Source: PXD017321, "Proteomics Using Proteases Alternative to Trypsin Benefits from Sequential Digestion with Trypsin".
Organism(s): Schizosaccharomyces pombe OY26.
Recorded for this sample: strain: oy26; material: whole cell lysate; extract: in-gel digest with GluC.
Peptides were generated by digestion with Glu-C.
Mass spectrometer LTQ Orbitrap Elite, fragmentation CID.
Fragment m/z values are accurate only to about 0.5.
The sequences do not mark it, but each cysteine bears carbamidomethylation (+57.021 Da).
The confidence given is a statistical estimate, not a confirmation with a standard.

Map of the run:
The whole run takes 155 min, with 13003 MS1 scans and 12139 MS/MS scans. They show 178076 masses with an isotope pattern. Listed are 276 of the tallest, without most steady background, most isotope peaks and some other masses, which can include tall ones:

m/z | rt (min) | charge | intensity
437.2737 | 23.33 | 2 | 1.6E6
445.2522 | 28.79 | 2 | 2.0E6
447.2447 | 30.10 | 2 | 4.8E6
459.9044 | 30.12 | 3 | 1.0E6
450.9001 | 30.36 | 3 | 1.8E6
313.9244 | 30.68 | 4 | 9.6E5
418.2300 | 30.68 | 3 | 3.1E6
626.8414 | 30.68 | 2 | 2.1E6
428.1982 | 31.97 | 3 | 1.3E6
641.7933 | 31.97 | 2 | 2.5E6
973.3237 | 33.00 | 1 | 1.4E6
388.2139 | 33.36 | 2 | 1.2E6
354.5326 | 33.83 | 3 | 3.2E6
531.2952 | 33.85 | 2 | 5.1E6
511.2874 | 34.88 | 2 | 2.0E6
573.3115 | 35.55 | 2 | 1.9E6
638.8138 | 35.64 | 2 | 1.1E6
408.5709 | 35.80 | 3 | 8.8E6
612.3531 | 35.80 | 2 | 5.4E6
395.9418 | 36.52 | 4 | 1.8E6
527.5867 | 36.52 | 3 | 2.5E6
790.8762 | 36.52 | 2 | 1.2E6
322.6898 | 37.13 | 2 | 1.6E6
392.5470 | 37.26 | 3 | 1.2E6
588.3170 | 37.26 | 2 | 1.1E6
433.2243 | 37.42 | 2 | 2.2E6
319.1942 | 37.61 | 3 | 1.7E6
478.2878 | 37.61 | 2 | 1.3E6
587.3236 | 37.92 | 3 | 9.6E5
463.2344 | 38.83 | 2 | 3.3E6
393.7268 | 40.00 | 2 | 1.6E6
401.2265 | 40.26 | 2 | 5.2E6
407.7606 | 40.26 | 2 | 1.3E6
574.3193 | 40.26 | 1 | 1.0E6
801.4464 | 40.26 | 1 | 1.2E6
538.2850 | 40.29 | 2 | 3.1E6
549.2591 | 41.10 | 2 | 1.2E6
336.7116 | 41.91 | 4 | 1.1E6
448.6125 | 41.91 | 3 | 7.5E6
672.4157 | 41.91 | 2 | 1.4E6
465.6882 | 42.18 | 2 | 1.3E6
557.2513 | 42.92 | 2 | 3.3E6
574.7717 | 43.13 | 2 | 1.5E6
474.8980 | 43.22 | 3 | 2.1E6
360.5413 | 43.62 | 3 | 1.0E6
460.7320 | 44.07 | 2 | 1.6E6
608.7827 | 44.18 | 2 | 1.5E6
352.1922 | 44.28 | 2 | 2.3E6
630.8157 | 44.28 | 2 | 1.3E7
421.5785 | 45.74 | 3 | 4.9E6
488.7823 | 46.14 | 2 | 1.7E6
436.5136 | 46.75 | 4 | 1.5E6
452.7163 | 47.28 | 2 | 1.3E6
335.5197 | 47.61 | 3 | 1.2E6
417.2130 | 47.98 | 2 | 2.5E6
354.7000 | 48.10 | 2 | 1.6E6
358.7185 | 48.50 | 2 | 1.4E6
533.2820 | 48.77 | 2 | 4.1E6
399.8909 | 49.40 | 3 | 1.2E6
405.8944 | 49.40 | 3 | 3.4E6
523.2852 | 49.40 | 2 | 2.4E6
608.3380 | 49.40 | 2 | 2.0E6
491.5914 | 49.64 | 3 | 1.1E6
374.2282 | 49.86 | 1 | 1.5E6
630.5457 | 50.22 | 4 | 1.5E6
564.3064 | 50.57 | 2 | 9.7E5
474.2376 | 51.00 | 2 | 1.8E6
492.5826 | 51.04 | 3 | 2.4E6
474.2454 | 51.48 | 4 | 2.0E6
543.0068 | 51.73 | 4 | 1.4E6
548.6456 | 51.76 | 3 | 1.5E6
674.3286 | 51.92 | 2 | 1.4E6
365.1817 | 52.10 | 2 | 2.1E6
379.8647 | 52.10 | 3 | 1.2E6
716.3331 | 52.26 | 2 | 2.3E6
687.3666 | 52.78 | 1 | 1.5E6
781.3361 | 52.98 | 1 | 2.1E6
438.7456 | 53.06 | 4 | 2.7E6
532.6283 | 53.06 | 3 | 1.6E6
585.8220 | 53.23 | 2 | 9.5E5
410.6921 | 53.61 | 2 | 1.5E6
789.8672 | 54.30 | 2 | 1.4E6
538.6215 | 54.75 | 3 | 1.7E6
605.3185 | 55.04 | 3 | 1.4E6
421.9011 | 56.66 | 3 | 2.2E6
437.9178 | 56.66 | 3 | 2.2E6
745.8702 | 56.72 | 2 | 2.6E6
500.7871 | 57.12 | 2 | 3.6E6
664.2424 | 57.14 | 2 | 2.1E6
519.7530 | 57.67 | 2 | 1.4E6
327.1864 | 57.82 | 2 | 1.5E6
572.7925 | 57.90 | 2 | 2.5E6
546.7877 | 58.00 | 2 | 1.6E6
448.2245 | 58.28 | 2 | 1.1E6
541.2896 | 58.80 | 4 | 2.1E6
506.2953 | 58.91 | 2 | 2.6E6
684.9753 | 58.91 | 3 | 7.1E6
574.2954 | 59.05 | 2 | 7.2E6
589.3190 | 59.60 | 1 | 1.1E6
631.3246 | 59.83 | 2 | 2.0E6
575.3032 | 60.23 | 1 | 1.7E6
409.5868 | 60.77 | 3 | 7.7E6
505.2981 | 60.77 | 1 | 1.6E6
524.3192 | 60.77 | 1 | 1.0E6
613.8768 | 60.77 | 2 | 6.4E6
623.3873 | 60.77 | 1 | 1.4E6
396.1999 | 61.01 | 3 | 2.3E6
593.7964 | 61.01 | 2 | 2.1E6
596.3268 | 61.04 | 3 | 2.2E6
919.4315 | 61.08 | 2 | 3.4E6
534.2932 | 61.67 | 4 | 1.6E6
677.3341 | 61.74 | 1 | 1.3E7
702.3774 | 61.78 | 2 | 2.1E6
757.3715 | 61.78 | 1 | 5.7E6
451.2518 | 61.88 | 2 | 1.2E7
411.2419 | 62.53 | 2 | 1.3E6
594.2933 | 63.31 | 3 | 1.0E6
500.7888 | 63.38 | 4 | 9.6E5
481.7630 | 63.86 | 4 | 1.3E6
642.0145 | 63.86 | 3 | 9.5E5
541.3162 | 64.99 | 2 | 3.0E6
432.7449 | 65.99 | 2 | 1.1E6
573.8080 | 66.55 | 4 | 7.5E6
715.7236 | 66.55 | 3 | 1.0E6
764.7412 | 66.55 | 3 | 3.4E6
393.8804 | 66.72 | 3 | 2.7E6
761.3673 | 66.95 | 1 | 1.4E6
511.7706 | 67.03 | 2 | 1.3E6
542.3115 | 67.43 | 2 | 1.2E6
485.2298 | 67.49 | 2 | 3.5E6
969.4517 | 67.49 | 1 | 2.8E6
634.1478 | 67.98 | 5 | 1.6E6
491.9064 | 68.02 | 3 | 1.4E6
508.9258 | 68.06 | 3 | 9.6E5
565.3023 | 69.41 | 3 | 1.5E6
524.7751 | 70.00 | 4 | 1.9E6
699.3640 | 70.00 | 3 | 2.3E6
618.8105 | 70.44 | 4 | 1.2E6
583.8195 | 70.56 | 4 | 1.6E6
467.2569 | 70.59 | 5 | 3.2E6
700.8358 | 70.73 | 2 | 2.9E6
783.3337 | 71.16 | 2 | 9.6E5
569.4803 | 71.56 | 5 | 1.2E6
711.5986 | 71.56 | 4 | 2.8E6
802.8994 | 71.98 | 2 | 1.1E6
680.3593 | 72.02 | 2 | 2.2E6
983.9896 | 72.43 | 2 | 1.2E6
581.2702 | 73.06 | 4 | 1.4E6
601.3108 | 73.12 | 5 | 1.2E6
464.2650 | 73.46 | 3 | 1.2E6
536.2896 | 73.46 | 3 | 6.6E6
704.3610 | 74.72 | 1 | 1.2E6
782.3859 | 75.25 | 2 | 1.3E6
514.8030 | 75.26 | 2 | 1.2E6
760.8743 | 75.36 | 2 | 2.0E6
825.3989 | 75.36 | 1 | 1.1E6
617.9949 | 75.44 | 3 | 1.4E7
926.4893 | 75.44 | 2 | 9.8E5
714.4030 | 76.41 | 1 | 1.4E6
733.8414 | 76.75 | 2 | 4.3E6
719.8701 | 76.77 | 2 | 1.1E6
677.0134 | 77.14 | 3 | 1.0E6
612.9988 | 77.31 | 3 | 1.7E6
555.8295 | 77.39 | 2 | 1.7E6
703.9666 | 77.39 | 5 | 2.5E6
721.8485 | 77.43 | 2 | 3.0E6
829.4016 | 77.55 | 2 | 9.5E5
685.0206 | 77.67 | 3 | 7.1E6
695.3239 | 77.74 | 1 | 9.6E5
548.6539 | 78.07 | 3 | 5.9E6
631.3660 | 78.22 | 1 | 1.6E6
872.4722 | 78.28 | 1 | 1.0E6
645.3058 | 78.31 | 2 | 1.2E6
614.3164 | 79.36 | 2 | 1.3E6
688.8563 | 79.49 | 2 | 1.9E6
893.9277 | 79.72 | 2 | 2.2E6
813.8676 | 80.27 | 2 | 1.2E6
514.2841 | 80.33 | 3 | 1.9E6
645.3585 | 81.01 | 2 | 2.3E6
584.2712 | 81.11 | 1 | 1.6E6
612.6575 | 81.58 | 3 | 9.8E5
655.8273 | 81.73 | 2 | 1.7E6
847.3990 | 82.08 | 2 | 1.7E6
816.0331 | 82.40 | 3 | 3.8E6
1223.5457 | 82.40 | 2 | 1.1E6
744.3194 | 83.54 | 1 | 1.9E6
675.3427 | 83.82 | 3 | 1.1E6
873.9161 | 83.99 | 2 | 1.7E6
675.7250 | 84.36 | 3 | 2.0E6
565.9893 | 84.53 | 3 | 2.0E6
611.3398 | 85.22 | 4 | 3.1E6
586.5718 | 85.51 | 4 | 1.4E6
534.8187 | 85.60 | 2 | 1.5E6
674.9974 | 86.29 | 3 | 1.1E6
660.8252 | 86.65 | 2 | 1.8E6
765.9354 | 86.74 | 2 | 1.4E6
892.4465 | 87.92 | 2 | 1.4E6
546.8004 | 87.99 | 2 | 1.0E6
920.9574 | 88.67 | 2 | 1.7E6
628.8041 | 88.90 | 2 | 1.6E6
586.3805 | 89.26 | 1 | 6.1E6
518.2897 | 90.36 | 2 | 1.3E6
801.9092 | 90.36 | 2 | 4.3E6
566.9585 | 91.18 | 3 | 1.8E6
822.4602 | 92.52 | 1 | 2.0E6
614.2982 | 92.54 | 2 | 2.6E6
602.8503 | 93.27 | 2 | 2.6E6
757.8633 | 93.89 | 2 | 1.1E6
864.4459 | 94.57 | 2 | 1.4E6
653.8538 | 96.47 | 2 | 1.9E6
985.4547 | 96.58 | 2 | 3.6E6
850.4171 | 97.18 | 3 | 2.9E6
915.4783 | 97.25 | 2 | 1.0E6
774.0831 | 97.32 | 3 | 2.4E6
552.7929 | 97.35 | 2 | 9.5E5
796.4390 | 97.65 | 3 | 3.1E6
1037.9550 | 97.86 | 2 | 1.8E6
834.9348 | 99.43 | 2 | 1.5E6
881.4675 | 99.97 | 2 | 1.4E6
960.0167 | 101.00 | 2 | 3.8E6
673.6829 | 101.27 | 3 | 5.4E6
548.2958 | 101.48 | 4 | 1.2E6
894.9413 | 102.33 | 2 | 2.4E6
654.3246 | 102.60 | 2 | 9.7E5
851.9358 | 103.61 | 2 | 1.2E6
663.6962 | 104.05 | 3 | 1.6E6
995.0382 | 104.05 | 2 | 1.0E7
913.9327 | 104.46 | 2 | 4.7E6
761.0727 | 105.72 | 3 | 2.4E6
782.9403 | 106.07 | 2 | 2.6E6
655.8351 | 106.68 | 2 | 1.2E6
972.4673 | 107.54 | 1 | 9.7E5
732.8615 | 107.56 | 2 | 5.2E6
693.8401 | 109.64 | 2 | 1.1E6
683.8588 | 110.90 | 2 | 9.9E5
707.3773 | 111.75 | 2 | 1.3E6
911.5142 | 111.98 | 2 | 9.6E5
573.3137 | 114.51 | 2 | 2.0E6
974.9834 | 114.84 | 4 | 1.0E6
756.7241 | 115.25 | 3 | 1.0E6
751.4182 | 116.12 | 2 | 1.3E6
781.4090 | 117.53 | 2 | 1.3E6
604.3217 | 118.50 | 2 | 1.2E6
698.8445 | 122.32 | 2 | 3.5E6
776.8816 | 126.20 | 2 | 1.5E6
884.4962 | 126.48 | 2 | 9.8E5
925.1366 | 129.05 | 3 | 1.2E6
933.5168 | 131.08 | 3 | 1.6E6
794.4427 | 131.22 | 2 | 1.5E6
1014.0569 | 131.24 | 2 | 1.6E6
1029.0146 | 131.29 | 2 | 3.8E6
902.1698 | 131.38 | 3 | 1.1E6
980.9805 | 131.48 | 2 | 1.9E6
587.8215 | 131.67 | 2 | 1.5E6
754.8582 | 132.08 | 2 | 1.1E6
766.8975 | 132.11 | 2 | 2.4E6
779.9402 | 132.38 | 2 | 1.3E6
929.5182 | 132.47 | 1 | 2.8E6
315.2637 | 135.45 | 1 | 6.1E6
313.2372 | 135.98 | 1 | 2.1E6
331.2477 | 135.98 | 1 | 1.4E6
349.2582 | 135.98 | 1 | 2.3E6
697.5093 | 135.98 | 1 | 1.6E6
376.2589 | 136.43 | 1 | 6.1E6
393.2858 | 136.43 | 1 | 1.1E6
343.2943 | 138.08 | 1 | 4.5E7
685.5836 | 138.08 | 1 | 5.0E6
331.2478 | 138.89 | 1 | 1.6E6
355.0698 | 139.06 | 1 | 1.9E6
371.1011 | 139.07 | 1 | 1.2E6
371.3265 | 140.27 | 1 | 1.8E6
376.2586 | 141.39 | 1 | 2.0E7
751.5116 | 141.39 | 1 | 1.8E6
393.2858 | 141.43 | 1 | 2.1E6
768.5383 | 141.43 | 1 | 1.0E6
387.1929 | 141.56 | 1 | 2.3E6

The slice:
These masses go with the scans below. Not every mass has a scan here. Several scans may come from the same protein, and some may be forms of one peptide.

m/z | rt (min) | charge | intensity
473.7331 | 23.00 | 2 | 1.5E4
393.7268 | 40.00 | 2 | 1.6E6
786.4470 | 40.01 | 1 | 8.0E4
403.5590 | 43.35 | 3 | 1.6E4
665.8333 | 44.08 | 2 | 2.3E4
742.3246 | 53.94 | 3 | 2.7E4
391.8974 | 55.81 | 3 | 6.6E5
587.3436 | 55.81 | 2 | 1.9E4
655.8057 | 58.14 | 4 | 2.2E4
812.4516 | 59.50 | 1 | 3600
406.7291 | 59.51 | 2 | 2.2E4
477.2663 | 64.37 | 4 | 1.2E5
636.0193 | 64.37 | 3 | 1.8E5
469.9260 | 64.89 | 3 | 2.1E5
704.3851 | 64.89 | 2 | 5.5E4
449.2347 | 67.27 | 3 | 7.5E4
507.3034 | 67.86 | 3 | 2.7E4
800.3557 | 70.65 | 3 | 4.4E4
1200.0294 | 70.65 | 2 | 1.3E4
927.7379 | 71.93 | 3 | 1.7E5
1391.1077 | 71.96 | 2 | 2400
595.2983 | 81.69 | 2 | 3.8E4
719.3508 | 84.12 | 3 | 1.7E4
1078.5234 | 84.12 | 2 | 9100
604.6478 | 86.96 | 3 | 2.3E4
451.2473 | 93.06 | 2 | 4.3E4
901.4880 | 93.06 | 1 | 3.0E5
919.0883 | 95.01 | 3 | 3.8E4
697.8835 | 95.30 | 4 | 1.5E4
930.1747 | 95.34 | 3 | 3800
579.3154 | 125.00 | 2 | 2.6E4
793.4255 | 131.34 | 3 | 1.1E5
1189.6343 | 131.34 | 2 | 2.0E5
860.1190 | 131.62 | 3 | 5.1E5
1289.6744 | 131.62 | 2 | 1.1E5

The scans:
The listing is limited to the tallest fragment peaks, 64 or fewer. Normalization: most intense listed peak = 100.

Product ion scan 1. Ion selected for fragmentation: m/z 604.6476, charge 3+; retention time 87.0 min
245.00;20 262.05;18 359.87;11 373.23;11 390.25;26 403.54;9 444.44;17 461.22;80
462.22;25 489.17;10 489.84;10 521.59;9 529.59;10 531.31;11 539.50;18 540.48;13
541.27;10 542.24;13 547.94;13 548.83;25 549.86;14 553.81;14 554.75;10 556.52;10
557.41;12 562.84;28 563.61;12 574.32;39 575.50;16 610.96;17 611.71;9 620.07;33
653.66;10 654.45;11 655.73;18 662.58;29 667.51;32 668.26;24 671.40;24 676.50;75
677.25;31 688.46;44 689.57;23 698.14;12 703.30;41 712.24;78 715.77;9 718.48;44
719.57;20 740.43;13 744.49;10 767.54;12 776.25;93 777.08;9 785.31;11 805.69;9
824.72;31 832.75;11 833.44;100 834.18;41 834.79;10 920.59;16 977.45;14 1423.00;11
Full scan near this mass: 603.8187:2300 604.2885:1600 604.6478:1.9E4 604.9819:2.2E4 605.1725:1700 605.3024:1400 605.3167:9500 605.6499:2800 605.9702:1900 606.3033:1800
Annotation:
mz,ion
262.05,y2+
390.25,y3+
461.22,y4+
574.32,y5+
688.46,y6+
547.94,y10++
718.48,b7+
359.87,b7++
403.54,b8++
920.59,b9+
977.45,b10+
489.17,b10++
562.84,b11++
620.07,b12++
676.50,b13++
712.24,b14++
776.25,b15++
833.44,b16++
373.23,y3-NH3+
671.40,y6-NH3+
553.81,b11-H2O++
610.96,b12-H2O++
667.51,b13-H2O++
462.22,y4+ isotope
575.50,y5+ isotope
689.57,y6+ isotope
719.57,b7+ isotope
Candidates, best first:
  GLHPSLISDGFNLAKNE (99%)
From: T-complex protein 1 subunit zeta (cct6, O94515)

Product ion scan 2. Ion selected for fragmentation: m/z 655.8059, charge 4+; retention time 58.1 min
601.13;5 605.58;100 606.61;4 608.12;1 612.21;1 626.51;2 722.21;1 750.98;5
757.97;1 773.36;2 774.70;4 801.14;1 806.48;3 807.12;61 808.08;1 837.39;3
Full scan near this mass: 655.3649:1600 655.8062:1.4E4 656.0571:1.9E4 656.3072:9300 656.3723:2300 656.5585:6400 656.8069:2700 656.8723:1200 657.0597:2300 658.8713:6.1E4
Annotation:
mz,ion
807.12,y23+++
Candidates, best first:
  TTPASSEAPEKDNFGSDISATTKHE (60%)
  something unlisted (40%)
From: Brefeldin A resistance protein (bfr1, P41820), if the peptide is right

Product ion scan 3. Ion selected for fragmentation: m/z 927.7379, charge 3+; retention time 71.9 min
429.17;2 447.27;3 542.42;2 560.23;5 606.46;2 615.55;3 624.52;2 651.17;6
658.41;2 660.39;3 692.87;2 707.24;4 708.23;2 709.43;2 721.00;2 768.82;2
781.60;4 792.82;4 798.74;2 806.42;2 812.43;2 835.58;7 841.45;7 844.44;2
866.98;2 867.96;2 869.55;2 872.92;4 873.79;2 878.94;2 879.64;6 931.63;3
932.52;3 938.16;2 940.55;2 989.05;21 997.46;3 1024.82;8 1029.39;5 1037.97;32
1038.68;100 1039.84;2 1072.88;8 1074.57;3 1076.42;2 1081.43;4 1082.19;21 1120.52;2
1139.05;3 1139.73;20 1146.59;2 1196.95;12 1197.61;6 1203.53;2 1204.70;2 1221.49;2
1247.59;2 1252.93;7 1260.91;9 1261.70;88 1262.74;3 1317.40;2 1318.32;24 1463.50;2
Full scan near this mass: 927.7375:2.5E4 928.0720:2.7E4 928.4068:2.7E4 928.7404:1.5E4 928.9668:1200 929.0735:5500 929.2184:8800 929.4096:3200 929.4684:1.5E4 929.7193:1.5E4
Annotation:
mz,ion
707.24,y6+
806.42,y7+
1076.42,y9+
1463.50,y14+
812.43,b8+
940.55,b10+
997.46,b11+
1247.59,b13+
624.52,b13++
781.60,b17++
931.63,b20++
1037.97,b22++
1081.43,b23++
1139.05,b24++
1196.95,b25++
1260.91,b26++
1203.53,y11-NH3+
1072.88,b23-H2O++ or b23-NH3++
708.23,y6+ isotope
1204.70,y11-NH3+ isotope
Candidates, best first:
  SIHGGSSWGAGSYAGADGSRNVSDDELE (99%)
From: P25 protein (obr1, P30821)

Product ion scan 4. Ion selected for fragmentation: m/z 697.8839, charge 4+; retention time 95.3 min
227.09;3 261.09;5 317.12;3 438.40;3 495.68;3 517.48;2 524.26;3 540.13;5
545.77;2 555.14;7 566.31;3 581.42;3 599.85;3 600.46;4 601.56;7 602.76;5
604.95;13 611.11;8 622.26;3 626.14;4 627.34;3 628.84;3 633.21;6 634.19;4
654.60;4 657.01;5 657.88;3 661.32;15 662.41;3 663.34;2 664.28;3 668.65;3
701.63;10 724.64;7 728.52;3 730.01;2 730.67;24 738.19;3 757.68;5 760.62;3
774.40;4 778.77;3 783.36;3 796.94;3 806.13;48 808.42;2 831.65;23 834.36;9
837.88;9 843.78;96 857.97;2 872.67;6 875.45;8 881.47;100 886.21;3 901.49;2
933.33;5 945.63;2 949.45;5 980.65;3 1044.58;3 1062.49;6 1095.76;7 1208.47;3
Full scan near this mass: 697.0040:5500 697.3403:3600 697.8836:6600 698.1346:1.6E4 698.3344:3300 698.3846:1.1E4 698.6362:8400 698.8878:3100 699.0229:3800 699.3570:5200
Annotation:
mz,ion
261.09,y2+
600.46,y5+
901.49,y8+
831.65,b16++
701.63,b20+++
730.67,b21+++
806.13,b23+++
843.78,b24+++
881.47,b25+++
837.88,b24-H2O+++ or b24-NH3+++
Candidates, best first:
  KAGIEKAGGKAVIYQFPETLSPEILE (90%)
From: P25 protein (obr1, P30821)

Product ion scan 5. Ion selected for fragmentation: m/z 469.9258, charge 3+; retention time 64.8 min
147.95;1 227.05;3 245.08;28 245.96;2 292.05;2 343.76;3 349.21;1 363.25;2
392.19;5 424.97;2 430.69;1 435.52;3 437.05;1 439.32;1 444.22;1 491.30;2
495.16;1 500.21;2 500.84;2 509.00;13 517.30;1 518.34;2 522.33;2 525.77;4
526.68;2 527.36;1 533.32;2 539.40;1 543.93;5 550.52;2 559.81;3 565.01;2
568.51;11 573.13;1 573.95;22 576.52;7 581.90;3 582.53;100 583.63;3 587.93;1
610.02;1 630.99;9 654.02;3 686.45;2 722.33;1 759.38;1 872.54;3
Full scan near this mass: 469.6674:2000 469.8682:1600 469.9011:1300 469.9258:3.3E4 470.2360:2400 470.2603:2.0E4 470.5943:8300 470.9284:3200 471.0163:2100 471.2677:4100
Annotation:
mz,ion
245.08,y2+
392.19,y3+
576.52,y10++
509.00,b10++
582.53,b11++
630.99,b12++
227.05,y2-H2O+
Candidates, best first:
  KAGGKAVIYQFPE (90%)
From: P25 protein (obr1, P30821)

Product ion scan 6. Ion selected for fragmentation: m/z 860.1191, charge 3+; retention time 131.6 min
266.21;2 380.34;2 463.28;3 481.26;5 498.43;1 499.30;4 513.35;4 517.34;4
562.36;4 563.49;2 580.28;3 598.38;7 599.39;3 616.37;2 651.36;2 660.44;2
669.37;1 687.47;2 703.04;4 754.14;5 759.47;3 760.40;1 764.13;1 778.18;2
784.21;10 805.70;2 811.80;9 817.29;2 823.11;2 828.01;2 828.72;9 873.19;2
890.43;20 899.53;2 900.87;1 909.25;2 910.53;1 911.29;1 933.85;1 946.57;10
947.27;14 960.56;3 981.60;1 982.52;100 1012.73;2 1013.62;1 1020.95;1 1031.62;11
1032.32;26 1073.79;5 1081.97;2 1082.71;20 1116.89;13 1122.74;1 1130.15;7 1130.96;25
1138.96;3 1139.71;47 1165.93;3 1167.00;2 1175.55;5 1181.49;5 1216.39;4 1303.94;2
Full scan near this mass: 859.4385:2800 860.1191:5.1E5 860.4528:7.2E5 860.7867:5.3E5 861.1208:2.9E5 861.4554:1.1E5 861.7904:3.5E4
Annotation:
mz,ion
759.47,y7+
784.21,y14++
890.43,y16++
946.57,y17++
982.52,y18++
1031.62,y19++
1138.96,y21++
517.34,b5+
687.47,b7+
899.53,b9+
1175.55,b11+
1130.15,y21-H2O++
499.30,b5-H2O+
598.38,b6-H2O+
599.39,b6-H2O+ isotope
760.40,y7+ isotope
Candidates, best first:
  (+42.01)-STANTVAIVIYSTYGHVVKLAEAE (99%)
From: P25 protein (obr1, P30821)

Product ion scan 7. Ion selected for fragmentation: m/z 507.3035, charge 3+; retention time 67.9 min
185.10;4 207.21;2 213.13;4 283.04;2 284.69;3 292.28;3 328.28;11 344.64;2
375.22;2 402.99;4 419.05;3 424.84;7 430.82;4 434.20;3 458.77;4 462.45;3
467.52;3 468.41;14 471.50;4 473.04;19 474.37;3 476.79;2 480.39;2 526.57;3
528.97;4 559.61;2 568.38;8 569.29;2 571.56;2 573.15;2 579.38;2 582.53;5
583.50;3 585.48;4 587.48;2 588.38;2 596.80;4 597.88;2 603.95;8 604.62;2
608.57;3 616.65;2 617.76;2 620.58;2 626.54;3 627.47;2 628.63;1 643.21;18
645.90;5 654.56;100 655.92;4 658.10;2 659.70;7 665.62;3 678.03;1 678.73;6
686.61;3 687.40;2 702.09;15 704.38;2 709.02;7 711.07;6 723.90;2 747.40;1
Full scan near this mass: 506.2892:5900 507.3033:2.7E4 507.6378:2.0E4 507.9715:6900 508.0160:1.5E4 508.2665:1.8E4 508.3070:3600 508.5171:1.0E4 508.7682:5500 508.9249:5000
Annotation:
mz,ion
471.50,y5+
568.38,y6+
328.28,y7++
603.95,y12++
711.07,y14++
213.13,b2+
582.53,b12++
702.09,y14-H2O++
654.56,b6+ or y13++
569.29,y6+ isotope
Candidates, best first:
  VLTARLPNSPGGPLK (99%)
From: Methionine aminopeptidase 1 (fma1, O59730)

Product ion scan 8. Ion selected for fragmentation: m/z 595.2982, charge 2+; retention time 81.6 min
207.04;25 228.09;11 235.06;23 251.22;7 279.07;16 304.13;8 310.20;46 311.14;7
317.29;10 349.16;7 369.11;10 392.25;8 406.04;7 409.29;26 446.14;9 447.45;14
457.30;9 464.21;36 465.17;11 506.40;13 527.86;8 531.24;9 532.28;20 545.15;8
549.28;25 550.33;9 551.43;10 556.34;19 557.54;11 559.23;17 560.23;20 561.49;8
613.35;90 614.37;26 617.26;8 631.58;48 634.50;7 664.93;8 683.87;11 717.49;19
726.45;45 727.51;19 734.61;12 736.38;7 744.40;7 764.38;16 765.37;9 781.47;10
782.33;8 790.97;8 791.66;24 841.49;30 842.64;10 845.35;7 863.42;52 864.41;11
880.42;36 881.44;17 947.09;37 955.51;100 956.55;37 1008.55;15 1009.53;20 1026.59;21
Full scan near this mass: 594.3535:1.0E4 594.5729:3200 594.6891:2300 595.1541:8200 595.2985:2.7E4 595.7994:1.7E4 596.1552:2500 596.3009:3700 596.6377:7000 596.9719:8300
Annotation:
mz,ion
310.20,y2+
409.29,y3+
556.34,y4+
613.35,y5+
726.45,y6+
841.49,y7+
955.51,y8+
1026.59,y9+
235.06,b2+
349.16,b3+
464.21,b4+
634.50,b6+
781.47,b7+
880.42,b8+
1008.55,b9+
392.25,y3-NH3+
1009.53,y9-NH3+
446.14,b4-H2O+
559.23,b5-H2O+
560.23,b5-NH3+
617.26,b6-NH3+
764.38,b7-NH3+
863.42,b8-NH3+
207.04,a2+
549.28,a5+
465.17,b4+ isotope
614.37,y5+ isotope
727.51,y6+ isotope
765.37,b7-NH3+ isotope
842.64,y7+ isotope
864.41,b8-NH3+ isotope
881.44,b8+ isotope
956.55,y8+ isotope
Candidates, best first:
  YANDIGFVKY (99%)
From: Small ribosomal subunit protein uS14 (rps29, O74329)

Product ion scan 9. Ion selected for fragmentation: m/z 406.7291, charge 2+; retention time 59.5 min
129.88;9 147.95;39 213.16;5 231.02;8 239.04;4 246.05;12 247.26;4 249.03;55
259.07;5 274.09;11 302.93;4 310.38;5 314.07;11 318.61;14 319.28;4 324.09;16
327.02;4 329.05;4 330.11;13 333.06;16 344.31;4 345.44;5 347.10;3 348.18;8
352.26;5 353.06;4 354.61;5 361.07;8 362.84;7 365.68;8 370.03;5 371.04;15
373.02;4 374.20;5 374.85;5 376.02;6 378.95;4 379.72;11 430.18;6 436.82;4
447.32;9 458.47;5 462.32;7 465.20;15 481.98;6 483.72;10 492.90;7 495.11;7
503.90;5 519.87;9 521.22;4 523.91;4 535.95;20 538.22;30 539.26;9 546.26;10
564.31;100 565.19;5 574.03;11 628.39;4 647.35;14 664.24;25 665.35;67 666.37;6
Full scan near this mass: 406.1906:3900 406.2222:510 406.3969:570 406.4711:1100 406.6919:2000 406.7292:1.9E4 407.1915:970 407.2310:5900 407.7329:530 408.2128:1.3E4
Annotation:
mz,ion
147.95,y1+
249.03,y2+
348.18,y3+
239.04,b2+
352.26,b3+
465.20,b4+
564.31,b5+
665.35,b6+
231.02,y2-H2O+
330.11,y3-H2O+
546.26,b5-H2O+
647.35,b6-H2O+
324.09,a3+
565.19,b5+ isotope
666.37,b6+ isotope
Candidates, best first:
  HTLLVTE (90%)
From: Methionine aminopeptidase 1 (fma1, O59730)

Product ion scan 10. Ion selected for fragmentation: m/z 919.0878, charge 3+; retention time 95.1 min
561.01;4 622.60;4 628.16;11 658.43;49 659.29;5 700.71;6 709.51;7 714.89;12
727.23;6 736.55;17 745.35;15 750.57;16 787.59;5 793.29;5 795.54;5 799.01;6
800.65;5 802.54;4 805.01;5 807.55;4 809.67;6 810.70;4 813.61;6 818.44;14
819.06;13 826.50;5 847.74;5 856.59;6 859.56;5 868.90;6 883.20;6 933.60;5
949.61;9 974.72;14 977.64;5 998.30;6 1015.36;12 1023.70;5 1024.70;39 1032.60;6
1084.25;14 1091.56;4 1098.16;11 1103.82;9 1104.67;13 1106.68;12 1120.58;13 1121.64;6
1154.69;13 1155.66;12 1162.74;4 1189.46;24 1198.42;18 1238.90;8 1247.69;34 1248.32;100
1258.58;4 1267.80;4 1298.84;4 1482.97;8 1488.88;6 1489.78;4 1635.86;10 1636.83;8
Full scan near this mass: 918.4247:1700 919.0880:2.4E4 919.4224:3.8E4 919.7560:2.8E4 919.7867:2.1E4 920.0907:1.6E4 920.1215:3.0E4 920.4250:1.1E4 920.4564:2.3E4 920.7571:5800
Annotation:
mz,ion
1120.58,y10+
1267.80,y11+
1162.74,y20++
977.64,b8+
1091.56,b9+
628.16,b10++
1635.86,b13+
818.44,b13++
974.72,b16++
1103.82,b18++
1154.69,b19++
1198.42,b20++
1247.69,b21++
658.43,b5-H2O+
736.55,b18+++ or b12-NH3++
1015.36,b17-H2O++ or b17-NH3++
1189.46,b20-H2O++ or b20-NH3++
1121.64,y10+ isotope
1636.83,b13+ isotope
Candidates, best first:
  RDCFPSTLNYYAFPKSVCTSVNE (99%)
From: Methionine aminopeptidase 1 (fma1, O59730)

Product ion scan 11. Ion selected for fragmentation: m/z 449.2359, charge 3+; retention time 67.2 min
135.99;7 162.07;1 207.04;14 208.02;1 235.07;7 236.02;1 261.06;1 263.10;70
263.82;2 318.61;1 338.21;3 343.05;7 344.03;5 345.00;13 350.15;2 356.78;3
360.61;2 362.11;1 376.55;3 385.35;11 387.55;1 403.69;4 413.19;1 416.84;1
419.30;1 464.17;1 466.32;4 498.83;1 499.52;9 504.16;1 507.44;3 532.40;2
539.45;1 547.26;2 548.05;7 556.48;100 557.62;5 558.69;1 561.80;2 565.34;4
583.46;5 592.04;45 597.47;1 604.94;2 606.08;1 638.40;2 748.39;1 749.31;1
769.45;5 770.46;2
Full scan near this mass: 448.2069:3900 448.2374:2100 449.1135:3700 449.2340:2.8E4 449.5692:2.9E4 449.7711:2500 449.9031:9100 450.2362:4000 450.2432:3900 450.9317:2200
Compared with scan 8, this peptide measures about 156.10 Da heavier. Shared peaks include scan 8's b2+. Shifted by that mass: that scan's y2+ to 466.32 (y3+ here), y3+ to 565.34 (y4+ here), y5+ to 769.45 (y6+ here).
Annotation:
mz,ion
338.21,y2+
466.32,y3+
565.34,y4+
356.78,y5++
769.45,y6+
385.35,y6++
499.52,y8++
556.48,y9++
592.04,y10++
235.07,b2+
207.04,a2+
770.46,y6+ isotope
Candidates, best first:
  YANDIGFVKYR (99%)
From: Small ribosomal subunit protein uS14 (rps29, O74329)

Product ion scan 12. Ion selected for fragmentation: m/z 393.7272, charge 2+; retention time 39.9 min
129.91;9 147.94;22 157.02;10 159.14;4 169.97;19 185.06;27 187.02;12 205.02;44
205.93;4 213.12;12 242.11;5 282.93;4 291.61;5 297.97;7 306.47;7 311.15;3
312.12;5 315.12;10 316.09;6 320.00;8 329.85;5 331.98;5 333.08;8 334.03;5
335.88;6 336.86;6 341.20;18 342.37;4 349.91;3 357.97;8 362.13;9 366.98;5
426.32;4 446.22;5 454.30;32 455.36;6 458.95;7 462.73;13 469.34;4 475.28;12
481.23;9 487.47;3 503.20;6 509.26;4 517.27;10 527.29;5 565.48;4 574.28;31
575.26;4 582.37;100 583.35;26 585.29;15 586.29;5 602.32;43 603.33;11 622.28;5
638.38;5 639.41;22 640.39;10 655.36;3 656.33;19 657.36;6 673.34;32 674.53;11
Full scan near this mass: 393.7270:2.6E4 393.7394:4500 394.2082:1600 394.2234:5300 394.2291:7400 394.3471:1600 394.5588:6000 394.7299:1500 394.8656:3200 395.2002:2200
Annotation:
mz,ion
147.94,y1+
205.02,y2+
333.08,y3+
446.22,y4+
602.32,y5+
673.34,y6+
185.06,b2+
341.20,b3+
454.30,b4+
582.37,b5+
639.41,b6+
187.02,y2-H2O+
315.12,y3-H2O+
585.29,y5-NH3+
655.36,y6-H2O+
656.33,y6-NH3+
622.28,b6-NH3+
157.02,a2+
426.32,a4+
455.36,b4+ isotope
583.35,b5+ isotope
586.29,y5-NH3+ isotope
603.33,y5+ isotope
640.39,b6+ isotope
657.36,y6-NH3+ isotope
674.53,y6+ isotope
Candidates, best first:
  IARIQGE (99%)
From: P25 protein (obr1, P30821)

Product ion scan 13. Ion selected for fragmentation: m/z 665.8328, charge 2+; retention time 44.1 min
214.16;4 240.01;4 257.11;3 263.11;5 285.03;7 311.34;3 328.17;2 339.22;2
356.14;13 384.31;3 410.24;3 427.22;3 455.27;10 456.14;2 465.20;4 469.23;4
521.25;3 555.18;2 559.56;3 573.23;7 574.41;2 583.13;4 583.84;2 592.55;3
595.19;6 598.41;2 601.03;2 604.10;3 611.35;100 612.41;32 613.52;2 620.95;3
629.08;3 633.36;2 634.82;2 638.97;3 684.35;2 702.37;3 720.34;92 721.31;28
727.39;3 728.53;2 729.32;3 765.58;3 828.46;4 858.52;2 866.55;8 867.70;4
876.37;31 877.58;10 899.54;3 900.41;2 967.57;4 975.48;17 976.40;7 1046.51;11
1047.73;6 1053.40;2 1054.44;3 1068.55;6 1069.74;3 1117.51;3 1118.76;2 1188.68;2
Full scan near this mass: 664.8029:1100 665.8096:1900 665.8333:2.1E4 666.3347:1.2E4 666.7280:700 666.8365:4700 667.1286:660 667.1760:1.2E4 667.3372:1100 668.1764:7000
Annotation:
mz,ion
263.11,y2+
465.20,y4+
720.34,y7+
876.37,y8+
975.48,y9+
1046.51,y10+
1117.51,y11+
214.16,b3+
285.03,b4+
356.14,b5+
455.27,b6+
611.35,b7+
765.58,b9+
866.55,b10+
967.57,b11+
1068.55,b12+
702.37,y7-H2O+
257.11,a4+
328.17,a5+
427.22,a6+
456.14,b6+ isotope
612.41,b7+ isotope
721.31,y7+ isotope
867.70,b10+ isotope
976.40,y9+ isotope
1069.74,b12+ isotope
Candidates, best first:
  AAAAAVRPGTTTDE (99%)
From: Methionine aminopeptidase 1 (fma1, O59730)

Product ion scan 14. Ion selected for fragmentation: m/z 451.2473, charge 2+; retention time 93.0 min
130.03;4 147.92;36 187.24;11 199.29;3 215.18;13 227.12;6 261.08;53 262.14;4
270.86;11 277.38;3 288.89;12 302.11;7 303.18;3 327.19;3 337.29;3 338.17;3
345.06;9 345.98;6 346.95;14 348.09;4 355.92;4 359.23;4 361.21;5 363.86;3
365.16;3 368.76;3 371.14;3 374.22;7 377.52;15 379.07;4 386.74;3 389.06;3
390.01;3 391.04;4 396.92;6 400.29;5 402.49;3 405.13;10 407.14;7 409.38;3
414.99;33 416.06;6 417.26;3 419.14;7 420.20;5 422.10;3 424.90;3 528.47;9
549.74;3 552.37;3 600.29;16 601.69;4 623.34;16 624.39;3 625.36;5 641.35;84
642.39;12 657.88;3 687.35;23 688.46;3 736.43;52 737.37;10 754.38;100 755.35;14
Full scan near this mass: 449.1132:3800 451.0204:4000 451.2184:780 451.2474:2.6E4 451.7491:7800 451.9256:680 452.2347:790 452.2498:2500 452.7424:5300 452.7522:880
Annotation:
mz,ion
147.92,y1+
261.08,y2+
374.22,y3+
600.29,y5+
687.35,y6+
215.18,b2+
302.11,b3+
641.35,b6+
754.38,b7+
130.03,y1-H2O+
623.34,b6-H2O+
736.43,b7-H2O+
187.24,a2+
624.39,b6-H2O+ isotope
642.39,b6+ isotope
688.46,y6+ isotope
737.37,b7-H2O+ isotope
755.35,b7+ isotope
Candidates, best first:
  TLSPEILE (99%)
From: P25 protein (obr1, P30821) (or a close relative)

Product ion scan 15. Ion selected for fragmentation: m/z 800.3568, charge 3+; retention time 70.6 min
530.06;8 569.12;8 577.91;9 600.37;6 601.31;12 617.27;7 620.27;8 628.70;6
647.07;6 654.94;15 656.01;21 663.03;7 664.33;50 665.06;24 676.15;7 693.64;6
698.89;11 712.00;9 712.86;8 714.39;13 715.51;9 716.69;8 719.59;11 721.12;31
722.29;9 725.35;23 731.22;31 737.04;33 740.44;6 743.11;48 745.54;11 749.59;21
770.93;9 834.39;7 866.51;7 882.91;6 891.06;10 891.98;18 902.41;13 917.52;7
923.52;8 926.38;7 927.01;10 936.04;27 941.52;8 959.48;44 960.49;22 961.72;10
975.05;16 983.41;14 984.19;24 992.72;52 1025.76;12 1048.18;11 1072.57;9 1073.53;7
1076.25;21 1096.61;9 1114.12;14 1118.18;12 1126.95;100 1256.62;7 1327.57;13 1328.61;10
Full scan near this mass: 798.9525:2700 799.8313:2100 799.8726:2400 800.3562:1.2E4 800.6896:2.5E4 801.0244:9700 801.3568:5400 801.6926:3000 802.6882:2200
Annotation:
mz,ion
601.31,y5+
714.39,y6+
902.41,y8+
959.48,y9+
1072.57,y10+
665.06,y13++
891.98,y17++
992.72,y19++
743.11,y21+++
530.06,b4+
617.27,b5+
1256.62,b11+
628.70,b11++
1327.57,b12+
664.33,b12++
721.12,b13++
749.59,b14++
1025.76,b19++
1076.25,b20++
1126.95,b21++
941.52,y9-H2O+
882.91,y17-H2O++
926.38,y18-H2O++
600.37,b5-NH3+
740.44,b14-H2O++
891.06,b17-H2O++
960.49,y9+ isotope
1073.53,y10+ isotope
Candidates, best first:
  (+42.01)-MNQNSDTTHGQALGSTLNHTTE (99%)
From: Brefeldin A resistance protein (bfr1, P41820)

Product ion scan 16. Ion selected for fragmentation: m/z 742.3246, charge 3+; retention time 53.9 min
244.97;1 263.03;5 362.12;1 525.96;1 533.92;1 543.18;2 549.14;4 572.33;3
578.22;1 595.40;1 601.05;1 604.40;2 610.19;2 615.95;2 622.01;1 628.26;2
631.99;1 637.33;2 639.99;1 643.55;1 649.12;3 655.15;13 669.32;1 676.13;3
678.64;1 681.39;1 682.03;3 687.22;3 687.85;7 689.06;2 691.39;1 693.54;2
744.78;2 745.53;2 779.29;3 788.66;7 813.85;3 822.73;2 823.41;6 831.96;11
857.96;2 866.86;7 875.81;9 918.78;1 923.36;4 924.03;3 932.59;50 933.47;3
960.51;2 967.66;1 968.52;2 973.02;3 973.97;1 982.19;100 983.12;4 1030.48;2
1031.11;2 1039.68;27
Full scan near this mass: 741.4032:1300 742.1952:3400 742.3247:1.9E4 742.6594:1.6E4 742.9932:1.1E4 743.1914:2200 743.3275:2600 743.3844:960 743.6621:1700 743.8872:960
Annotation:
mz,ion
263.03,y2+
788.66,b14++
831.96,b15++
875.81,b16++
932.59,b17++
982.19,b18++
655.15,b18+++
1039.68,b19++
923.36,b17-H2O++
973.02,b18-H2O++
Candidates, best first:
  VTRISNSSDHFEDSSSNVDE (99%)
From: Brefeldin A resistance protein (bfr1, P41820)

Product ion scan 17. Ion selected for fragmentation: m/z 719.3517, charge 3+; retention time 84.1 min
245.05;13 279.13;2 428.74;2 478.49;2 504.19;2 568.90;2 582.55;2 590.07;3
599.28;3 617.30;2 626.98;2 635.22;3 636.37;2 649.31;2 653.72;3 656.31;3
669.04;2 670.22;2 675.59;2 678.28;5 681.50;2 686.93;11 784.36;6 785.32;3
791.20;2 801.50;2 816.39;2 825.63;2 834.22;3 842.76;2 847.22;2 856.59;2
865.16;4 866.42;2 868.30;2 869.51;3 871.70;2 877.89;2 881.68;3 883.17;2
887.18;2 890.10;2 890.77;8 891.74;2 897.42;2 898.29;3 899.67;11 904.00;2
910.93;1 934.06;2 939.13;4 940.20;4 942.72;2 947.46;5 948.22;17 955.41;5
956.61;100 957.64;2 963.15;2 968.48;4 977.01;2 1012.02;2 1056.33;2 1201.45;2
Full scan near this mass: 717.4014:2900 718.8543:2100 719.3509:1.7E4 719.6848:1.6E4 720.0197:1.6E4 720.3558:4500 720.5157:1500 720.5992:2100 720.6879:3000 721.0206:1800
Annotation:
mz,ion
245.05,y2+
1201.45,y11+
582.55,b5+
856.59,b8+
955.41,b9+
678.28,b13++
899.67,b17++
956.61,b18++
784.36,y7-NH3+
890.77,b17-H2O++
Candidates, best first:
  RLQLACGGVAQNSVDDLNPE (90%)
From: T-complex protein 1 subunit zeta (cct6, O94515)

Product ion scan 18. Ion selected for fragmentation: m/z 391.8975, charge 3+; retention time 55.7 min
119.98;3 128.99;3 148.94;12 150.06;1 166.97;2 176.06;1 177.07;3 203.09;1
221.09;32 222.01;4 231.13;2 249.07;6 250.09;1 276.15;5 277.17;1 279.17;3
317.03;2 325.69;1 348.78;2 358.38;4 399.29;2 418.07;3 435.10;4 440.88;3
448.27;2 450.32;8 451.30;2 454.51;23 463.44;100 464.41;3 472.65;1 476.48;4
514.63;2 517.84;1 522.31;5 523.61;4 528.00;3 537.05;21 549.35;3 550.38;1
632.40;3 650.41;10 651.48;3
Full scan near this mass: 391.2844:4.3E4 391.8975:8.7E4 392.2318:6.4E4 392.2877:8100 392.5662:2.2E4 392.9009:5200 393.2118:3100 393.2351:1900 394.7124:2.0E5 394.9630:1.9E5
Annotation:
mz,ion
450.32,y3+
549.35,y4+
650.41,y5+
463.44,y7++
537.05,y8++
249.07,b2+
632.40,y5-H2O+
454.51,y7-H2O++
221.09,a2+
119.98,immonium F
451.30,y3+ isotope
550.38,y4+ isotope
651.48,y5+ isotope
Candidates, best first:
  TFFKTVFRK (98%)
From: P25 protein (obr1, P30821)

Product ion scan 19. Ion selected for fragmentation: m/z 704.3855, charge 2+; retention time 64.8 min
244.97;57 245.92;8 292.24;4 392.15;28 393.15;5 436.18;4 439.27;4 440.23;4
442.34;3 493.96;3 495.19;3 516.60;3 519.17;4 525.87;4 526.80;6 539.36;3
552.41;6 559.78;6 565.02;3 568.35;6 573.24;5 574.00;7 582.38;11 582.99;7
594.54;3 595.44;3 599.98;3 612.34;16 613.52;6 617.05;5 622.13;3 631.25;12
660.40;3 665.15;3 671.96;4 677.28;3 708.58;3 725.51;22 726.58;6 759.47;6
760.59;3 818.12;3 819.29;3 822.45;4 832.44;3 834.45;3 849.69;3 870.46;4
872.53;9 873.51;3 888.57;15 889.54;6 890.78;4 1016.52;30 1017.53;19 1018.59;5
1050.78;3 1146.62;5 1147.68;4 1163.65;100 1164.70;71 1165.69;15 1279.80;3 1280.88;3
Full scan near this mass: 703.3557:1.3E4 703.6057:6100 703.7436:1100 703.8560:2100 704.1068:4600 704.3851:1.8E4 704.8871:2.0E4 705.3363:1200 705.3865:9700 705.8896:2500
Same neutral mass as scan 5, at another charge and at about the same time. The peaks in common include that scan's b11++, y2+ and y3+.
Annotation:
mz,ion
244.97,y2+
392.15,y3+
442.34,b5+
612.34,b7+
725.51,b8+
888.57,b9+
1016.52,b10+
1163.65,b11+
582.38,b11++
495.19,b6-H2O+
870.46,b9-H2O+
1146.62,b11-NH3+
631.25,y12-H2O++ or b12++
393.15,y3+ isotope
613.52,b7+ isotope
726.58,b8+ isotope
889.54,b9+ isotope
1017.53,b10+ isotope
1147.68,b11-NH3+ isotope
1164.70,b11+ isotope
Candidates, best first:
  KAGGKAVIYQFPE (99%)
From: P25 protein (obr1, P30821)

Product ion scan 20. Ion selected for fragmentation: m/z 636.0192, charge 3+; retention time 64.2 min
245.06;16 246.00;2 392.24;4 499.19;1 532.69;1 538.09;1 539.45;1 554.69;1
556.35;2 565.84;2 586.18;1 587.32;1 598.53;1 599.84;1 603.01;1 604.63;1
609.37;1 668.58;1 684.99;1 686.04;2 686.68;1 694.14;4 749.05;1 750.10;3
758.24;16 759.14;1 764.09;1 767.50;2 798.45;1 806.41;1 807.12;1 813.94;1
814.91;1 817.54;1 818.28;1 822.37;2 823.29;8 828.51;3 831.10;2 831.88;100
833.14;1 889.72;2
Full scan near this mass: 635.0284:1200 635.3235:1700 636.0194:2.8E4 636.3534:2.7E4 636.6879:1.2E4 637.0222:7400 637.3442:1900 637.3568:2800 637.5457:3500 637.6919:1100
Relative to scan 19, the neutral mass is about 498.28 Da heavier. Shared peaks include scan 19's y2+ and y3+. Moved by the same mass, divided by the ion's charge: that scan's b11++ to 831.88 (b16++ here).
Annotation:
mz,ion
245.06,y2+
392.24,y3+
889.72,y17++
694.14,b14++
758.24,b15++
831.88,b16++
Candidates, best first:
  KAGIEKAGGKAVIYQFPE (90%)
From: P25 protein (obr1, P30821)

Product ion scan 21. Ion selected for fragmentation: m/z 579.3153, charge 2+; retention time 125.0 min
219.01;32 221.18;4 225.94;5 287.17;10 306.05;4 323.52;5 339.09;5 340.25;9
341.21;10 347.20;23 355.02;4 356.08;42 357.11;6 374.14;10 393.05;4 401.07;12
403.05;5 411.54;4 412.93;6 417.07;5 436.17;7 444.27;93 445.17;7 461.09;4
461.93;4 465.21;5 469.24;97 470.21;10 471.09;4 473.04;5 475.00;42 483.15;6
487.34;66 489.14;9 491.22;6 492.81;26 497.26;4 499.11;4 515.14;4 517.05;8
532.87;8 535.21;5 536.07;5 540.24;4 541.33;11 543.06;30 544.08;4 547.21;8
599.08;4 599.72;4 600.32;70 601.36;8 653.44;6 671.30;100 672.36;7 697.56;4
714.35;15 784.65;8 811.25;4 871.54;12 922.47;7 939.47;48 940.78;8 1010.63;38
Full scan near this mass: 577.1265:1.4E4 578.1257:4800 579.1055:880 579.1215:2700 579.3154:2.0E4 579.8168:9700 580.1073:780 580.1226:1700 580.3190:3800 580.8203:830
Annotation:
mz,ion
219.01,y2+
347.20,y3+
444.27,y4+
671.30,y6+
784.65,y7+
871.54,y8+
492.81,y9++
287.17,b2+
374.14,b3+
487.34,b4+
600.32,b5+
714.35,b6+
939.47,b8+
1010.63,b9+
540.24,y5-H2O+
541.33,y5-NH3+
653.44,y6-H2O+
356.08,b3-H2O+
469.24,b4-H2O+
922.47,b8-NH3+
445.17,y4+ isotope
470.21,b4-H2O+ isotope
601.36,b5+ isotope
672.36,y6+ isotope
Candidates, best first:
  (+42.01)-MLSLLNPKAE (99%)
From: T-complex protein 1 subunit zeta (cct6, O94515)

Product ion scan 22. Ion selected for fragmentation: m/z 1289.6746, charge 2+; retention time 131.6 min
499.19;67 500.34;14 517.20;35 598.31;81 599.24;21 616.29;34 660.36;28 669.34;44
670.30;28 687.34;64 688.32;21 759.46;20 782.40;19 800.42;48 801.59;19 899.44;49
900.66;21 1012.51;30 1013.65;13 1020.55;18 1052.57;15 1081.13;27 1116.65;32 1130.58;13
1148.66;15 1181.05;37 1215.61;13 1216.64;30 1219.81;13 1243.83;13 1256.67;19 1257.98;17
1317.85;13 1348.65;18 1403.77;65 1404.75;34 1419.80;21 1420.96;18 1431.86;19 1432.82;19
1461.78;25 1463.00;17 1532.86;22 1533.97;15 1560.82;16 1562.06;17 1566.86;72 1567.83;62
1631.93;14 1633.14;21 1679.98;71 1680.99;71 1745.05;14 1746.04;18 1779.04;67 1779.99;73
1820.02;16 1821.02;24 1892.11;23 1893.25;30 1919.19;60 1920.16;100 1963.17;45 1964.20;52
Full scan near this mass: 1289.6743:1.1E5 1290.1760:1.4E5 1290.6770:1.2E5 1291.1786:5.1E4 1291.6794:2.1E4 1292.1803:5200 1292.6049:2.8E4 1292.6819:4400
Same neutral mass as scan 6, in a different charge state and at about the same time. The peaks in common include that scan's b5+, b7+, b9+ and y7+.
Annotation:
mz,ion
660.36,y6+
759.46,y7+
1052.57,y10+
1215.61,y11+
1403.77,y13+
1566.86,y14+
1679.98,y15+
1779.04,y16+
1892.11,y17+
1963.17,y18+
517.20,b5+
616.29,b6+
687.34,b7+
800.42,b8+
899.44,b9+
1012.51,b10+
1820.02,b17+
1919.19,b18+
499.19,b5-H2O+
598.31,b6-H2O+
669.34,b7-H2O+
782.40,b8-H2O+
688.32,b7+ isotope
801.59,b8+ isotope
1013.65,b10+ isotope
1404.75,y13+ isotope
1567.83,y14+ isotope
1680.99,y15+ isotope
1779.99,y16+ isotope
1893.25,y17+ isotope
1964.20,y18+ isotope
Candidates, best first:
  (+42.01)-STANTVAIVIYSTYGHVVKLAEAE (99%)
From: P25 protein (obr1, P30821)

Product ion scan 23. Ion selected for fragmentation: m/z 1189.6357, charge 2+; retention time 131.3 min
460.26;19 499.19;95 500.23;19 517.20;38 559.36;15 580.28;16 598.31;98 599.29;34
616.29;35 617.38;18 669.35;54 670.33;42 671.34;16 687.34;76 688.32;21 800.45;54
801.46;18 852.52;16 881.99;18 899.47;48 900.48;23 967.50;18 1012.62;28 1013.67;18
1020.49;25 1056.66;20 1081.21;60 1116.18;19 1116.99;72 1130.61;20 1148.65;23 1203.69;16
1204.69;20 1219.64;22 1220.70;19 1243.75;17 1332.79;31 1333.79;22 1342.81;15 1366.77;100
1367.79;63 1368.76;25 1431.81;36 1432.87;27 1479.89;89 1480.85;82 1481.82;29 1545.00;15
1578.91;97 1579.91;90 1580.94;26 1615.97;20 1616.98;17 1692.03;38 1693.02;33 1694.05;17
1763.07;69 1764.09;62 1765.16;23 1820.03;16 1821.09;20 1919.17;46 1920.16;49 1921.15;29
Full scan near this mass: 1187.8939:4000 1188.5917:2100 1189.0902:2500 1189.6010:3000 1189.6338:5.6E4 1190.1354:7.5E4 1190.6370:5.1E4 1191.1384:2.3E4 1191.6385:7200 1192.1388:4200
Relative to scan 22, the neutral mass is about 200.08 Da lighter. Shared peaks include that scan's b5+, b6+, b7+, b8+, b9+, b10+, b17+ and b18+. Moved by the same mass: that scan's y6+ to 460.26 (y4+ here), y7+ to 559.36 (y5+ here), y10+ to 852.52 (y8+ here), y13+ to 1203.69 (y11+ here), y14+ to 1366.77 (y12+ here).
Annotation:
mz,ion
460.26,y4+
559.36,y5+
852.52,y8+
1203.69,y11+
1366.77,y12+
1479.89,y13+
1578.91,y14+
1692.03,y15+
1763.07,y16+
881.99,y16++
517.20,b5+
616.29,b6+
687.34,b7+
800.45,b8+
899.47,b9+
1012.62,b10+
1820.03,b17+
1919.17,b18+
499.19,b5-H2O+
598.31,b6-H2O+
669.35,b7-H2O+
1116.18,b21++ or y21-H2O++
599.29,b6-H2O+ isotope
617.38,b6+ isotope
688.32,b7+ isotope
801.46,b8+ isotope
900.48,b9+ isotope
1013.67,b10+ isotope
1367.79,y12+ isotope
1480.85,y13+ isotope
1579.91,y14+ isotope
1693.02,y15+ isotope
1764.09,y16+ isotope
1821.09,b17+ isotope
1920.16,b18+ isotope
Candidates, best first:
  (+42.01)-STANTVAIVIYSTYGHVVKLAE (99%)
From: P25 protein (obr1, P30821)

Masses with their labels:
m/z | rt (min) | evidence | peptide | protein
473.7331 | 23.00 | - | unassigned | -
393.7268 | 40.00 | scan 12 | IARIQGE | obr1
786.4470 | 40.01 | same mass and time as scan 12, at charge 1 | IARIQGE | obr1
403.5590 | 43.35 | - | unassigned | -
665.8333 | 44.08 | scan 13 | AAAAAVRPGTTTDE | fma1
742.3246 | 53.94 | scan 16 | VTRISNSSDHFEDSSSNVDE | bfr1
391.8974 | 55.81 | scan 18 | TFFKTVFRK | obr1
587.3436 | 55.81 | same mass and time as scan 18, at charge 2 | TFFKTVFRK | obr1
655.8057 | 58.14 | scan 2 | TTPASSEAPEKDNFGSDISATTKHE (uncertain) | bfr1, if the peptide is right
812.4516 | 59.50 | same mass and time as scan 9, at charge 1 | HTLLVTE | fma1
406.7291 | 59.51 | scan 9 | HTLLVTE | fma1
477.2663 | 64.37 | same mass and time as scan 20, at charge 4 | KAGIEKAGGKAVIYQFPE | obr1
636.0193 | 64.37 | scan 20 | KAGIEKAGGKAVIYQFPE | obr1
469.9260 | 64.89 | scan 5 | KAGGKAVIYQFPE | obr1
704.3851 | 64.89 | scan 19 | KAGGKAVIYQFPE | obr1
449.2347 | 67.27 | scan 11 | YANDIGFVKYR | rps29
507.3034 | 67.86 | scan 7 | VLTARLPNSPGGPLK | fma1
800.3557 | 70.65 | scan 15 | (+42.01)-MNQNSDTTHGQALGSTLNHTTE | bfr1
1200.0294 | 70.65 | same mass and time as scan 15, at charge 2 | (+42.01)-MNQNSDTTHGQALGSTLNHTTE | bfr1
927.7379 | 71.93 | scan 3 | SIHGGSSWGAGSYAGADGSRNVSDDELE | obr1
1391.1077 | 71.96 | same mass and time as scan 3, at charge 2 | SIHGGSSWGAGSYAGADGSRNVSDDELE | obr1
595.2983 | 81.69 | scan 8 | YANDIGFVKY | rps29
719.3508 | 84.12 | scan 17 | RLQLACGGVAQNSVDDLNPE | cct6
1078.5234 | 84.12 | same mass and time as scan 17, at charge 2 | RLQLACGGVAQNSVDDLNPE | cct6
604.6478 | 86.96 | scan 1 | GLHPSLISDGFNLAKNE | cct6
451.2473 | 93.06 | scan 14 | TLSPEILE | obr1 (or a close relative)
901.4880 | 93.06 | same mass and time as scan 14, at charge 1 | TLSPEILE | obr1 (or a close relative)
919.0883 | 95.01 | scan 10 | RDCFPSTLNYYAFPKSVCTSVNE | fma1
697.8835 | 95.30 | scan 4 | KAGIEKAGGKAVIYQFPETLSPEILE | obr1
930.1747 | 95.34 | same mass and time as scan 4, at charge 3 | KAGIEKAGGKAVIYQFPETLSPEILE | obr1
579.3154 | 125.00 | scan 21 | (+42.01)-MLSLLNPKAE | cct6
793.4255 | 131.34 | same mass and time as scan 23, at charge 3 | (+42.01)-STANTVAIVIYSTYGHVVKLAE | obr1
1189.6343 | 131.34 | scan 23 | (+42.01)-STANTVAIVIYSTYGHVVKLAE | obr1
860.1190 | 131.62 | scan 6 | (+42.01)-STANTVAIVIYSTYGHVVKLAEAE | obr1
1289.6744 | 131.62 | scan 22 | (+42.01)-STANTVAIVIYSTYGHVVKLAEAE | obr1

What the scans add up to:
- Scans 1, 17 and 21: 3 peptides of T-complex protein 1 subunit zeta (cct6, O94515). These scans cover residues 1-10, 111-127 and 322-341 of its 535 residues.
- Scans 3, 4, 5, 6, 12, 14, 18, 19, 20, 22 and 23: 9 peptides of P25 protein (obr1, P30821). These scans cover residues 2-51 and 159-202 of its 202 residues. 1 of the peptides could also come from a close relative.
- Scans 7, 9, 10 and 13: 4 peptides of Methionine aminopeptidase 1 (fma1, O59730). These scans cover residues 141-154, 166-188, 354-360 and 365-379 of its 379 residues.
- Scans 8 and 11: 2 peptides of Small ribosomal subunit protein uS14 (rps29, O74329). These scans cover residues 46-56 of its 56 residues.
- Scans 15 and 16: 2 peptides of Brefeldin A resistance protein (bfr1, P41820). These scans cover residues 1-42 of its 1530 residues. Scan 2 may belong here too.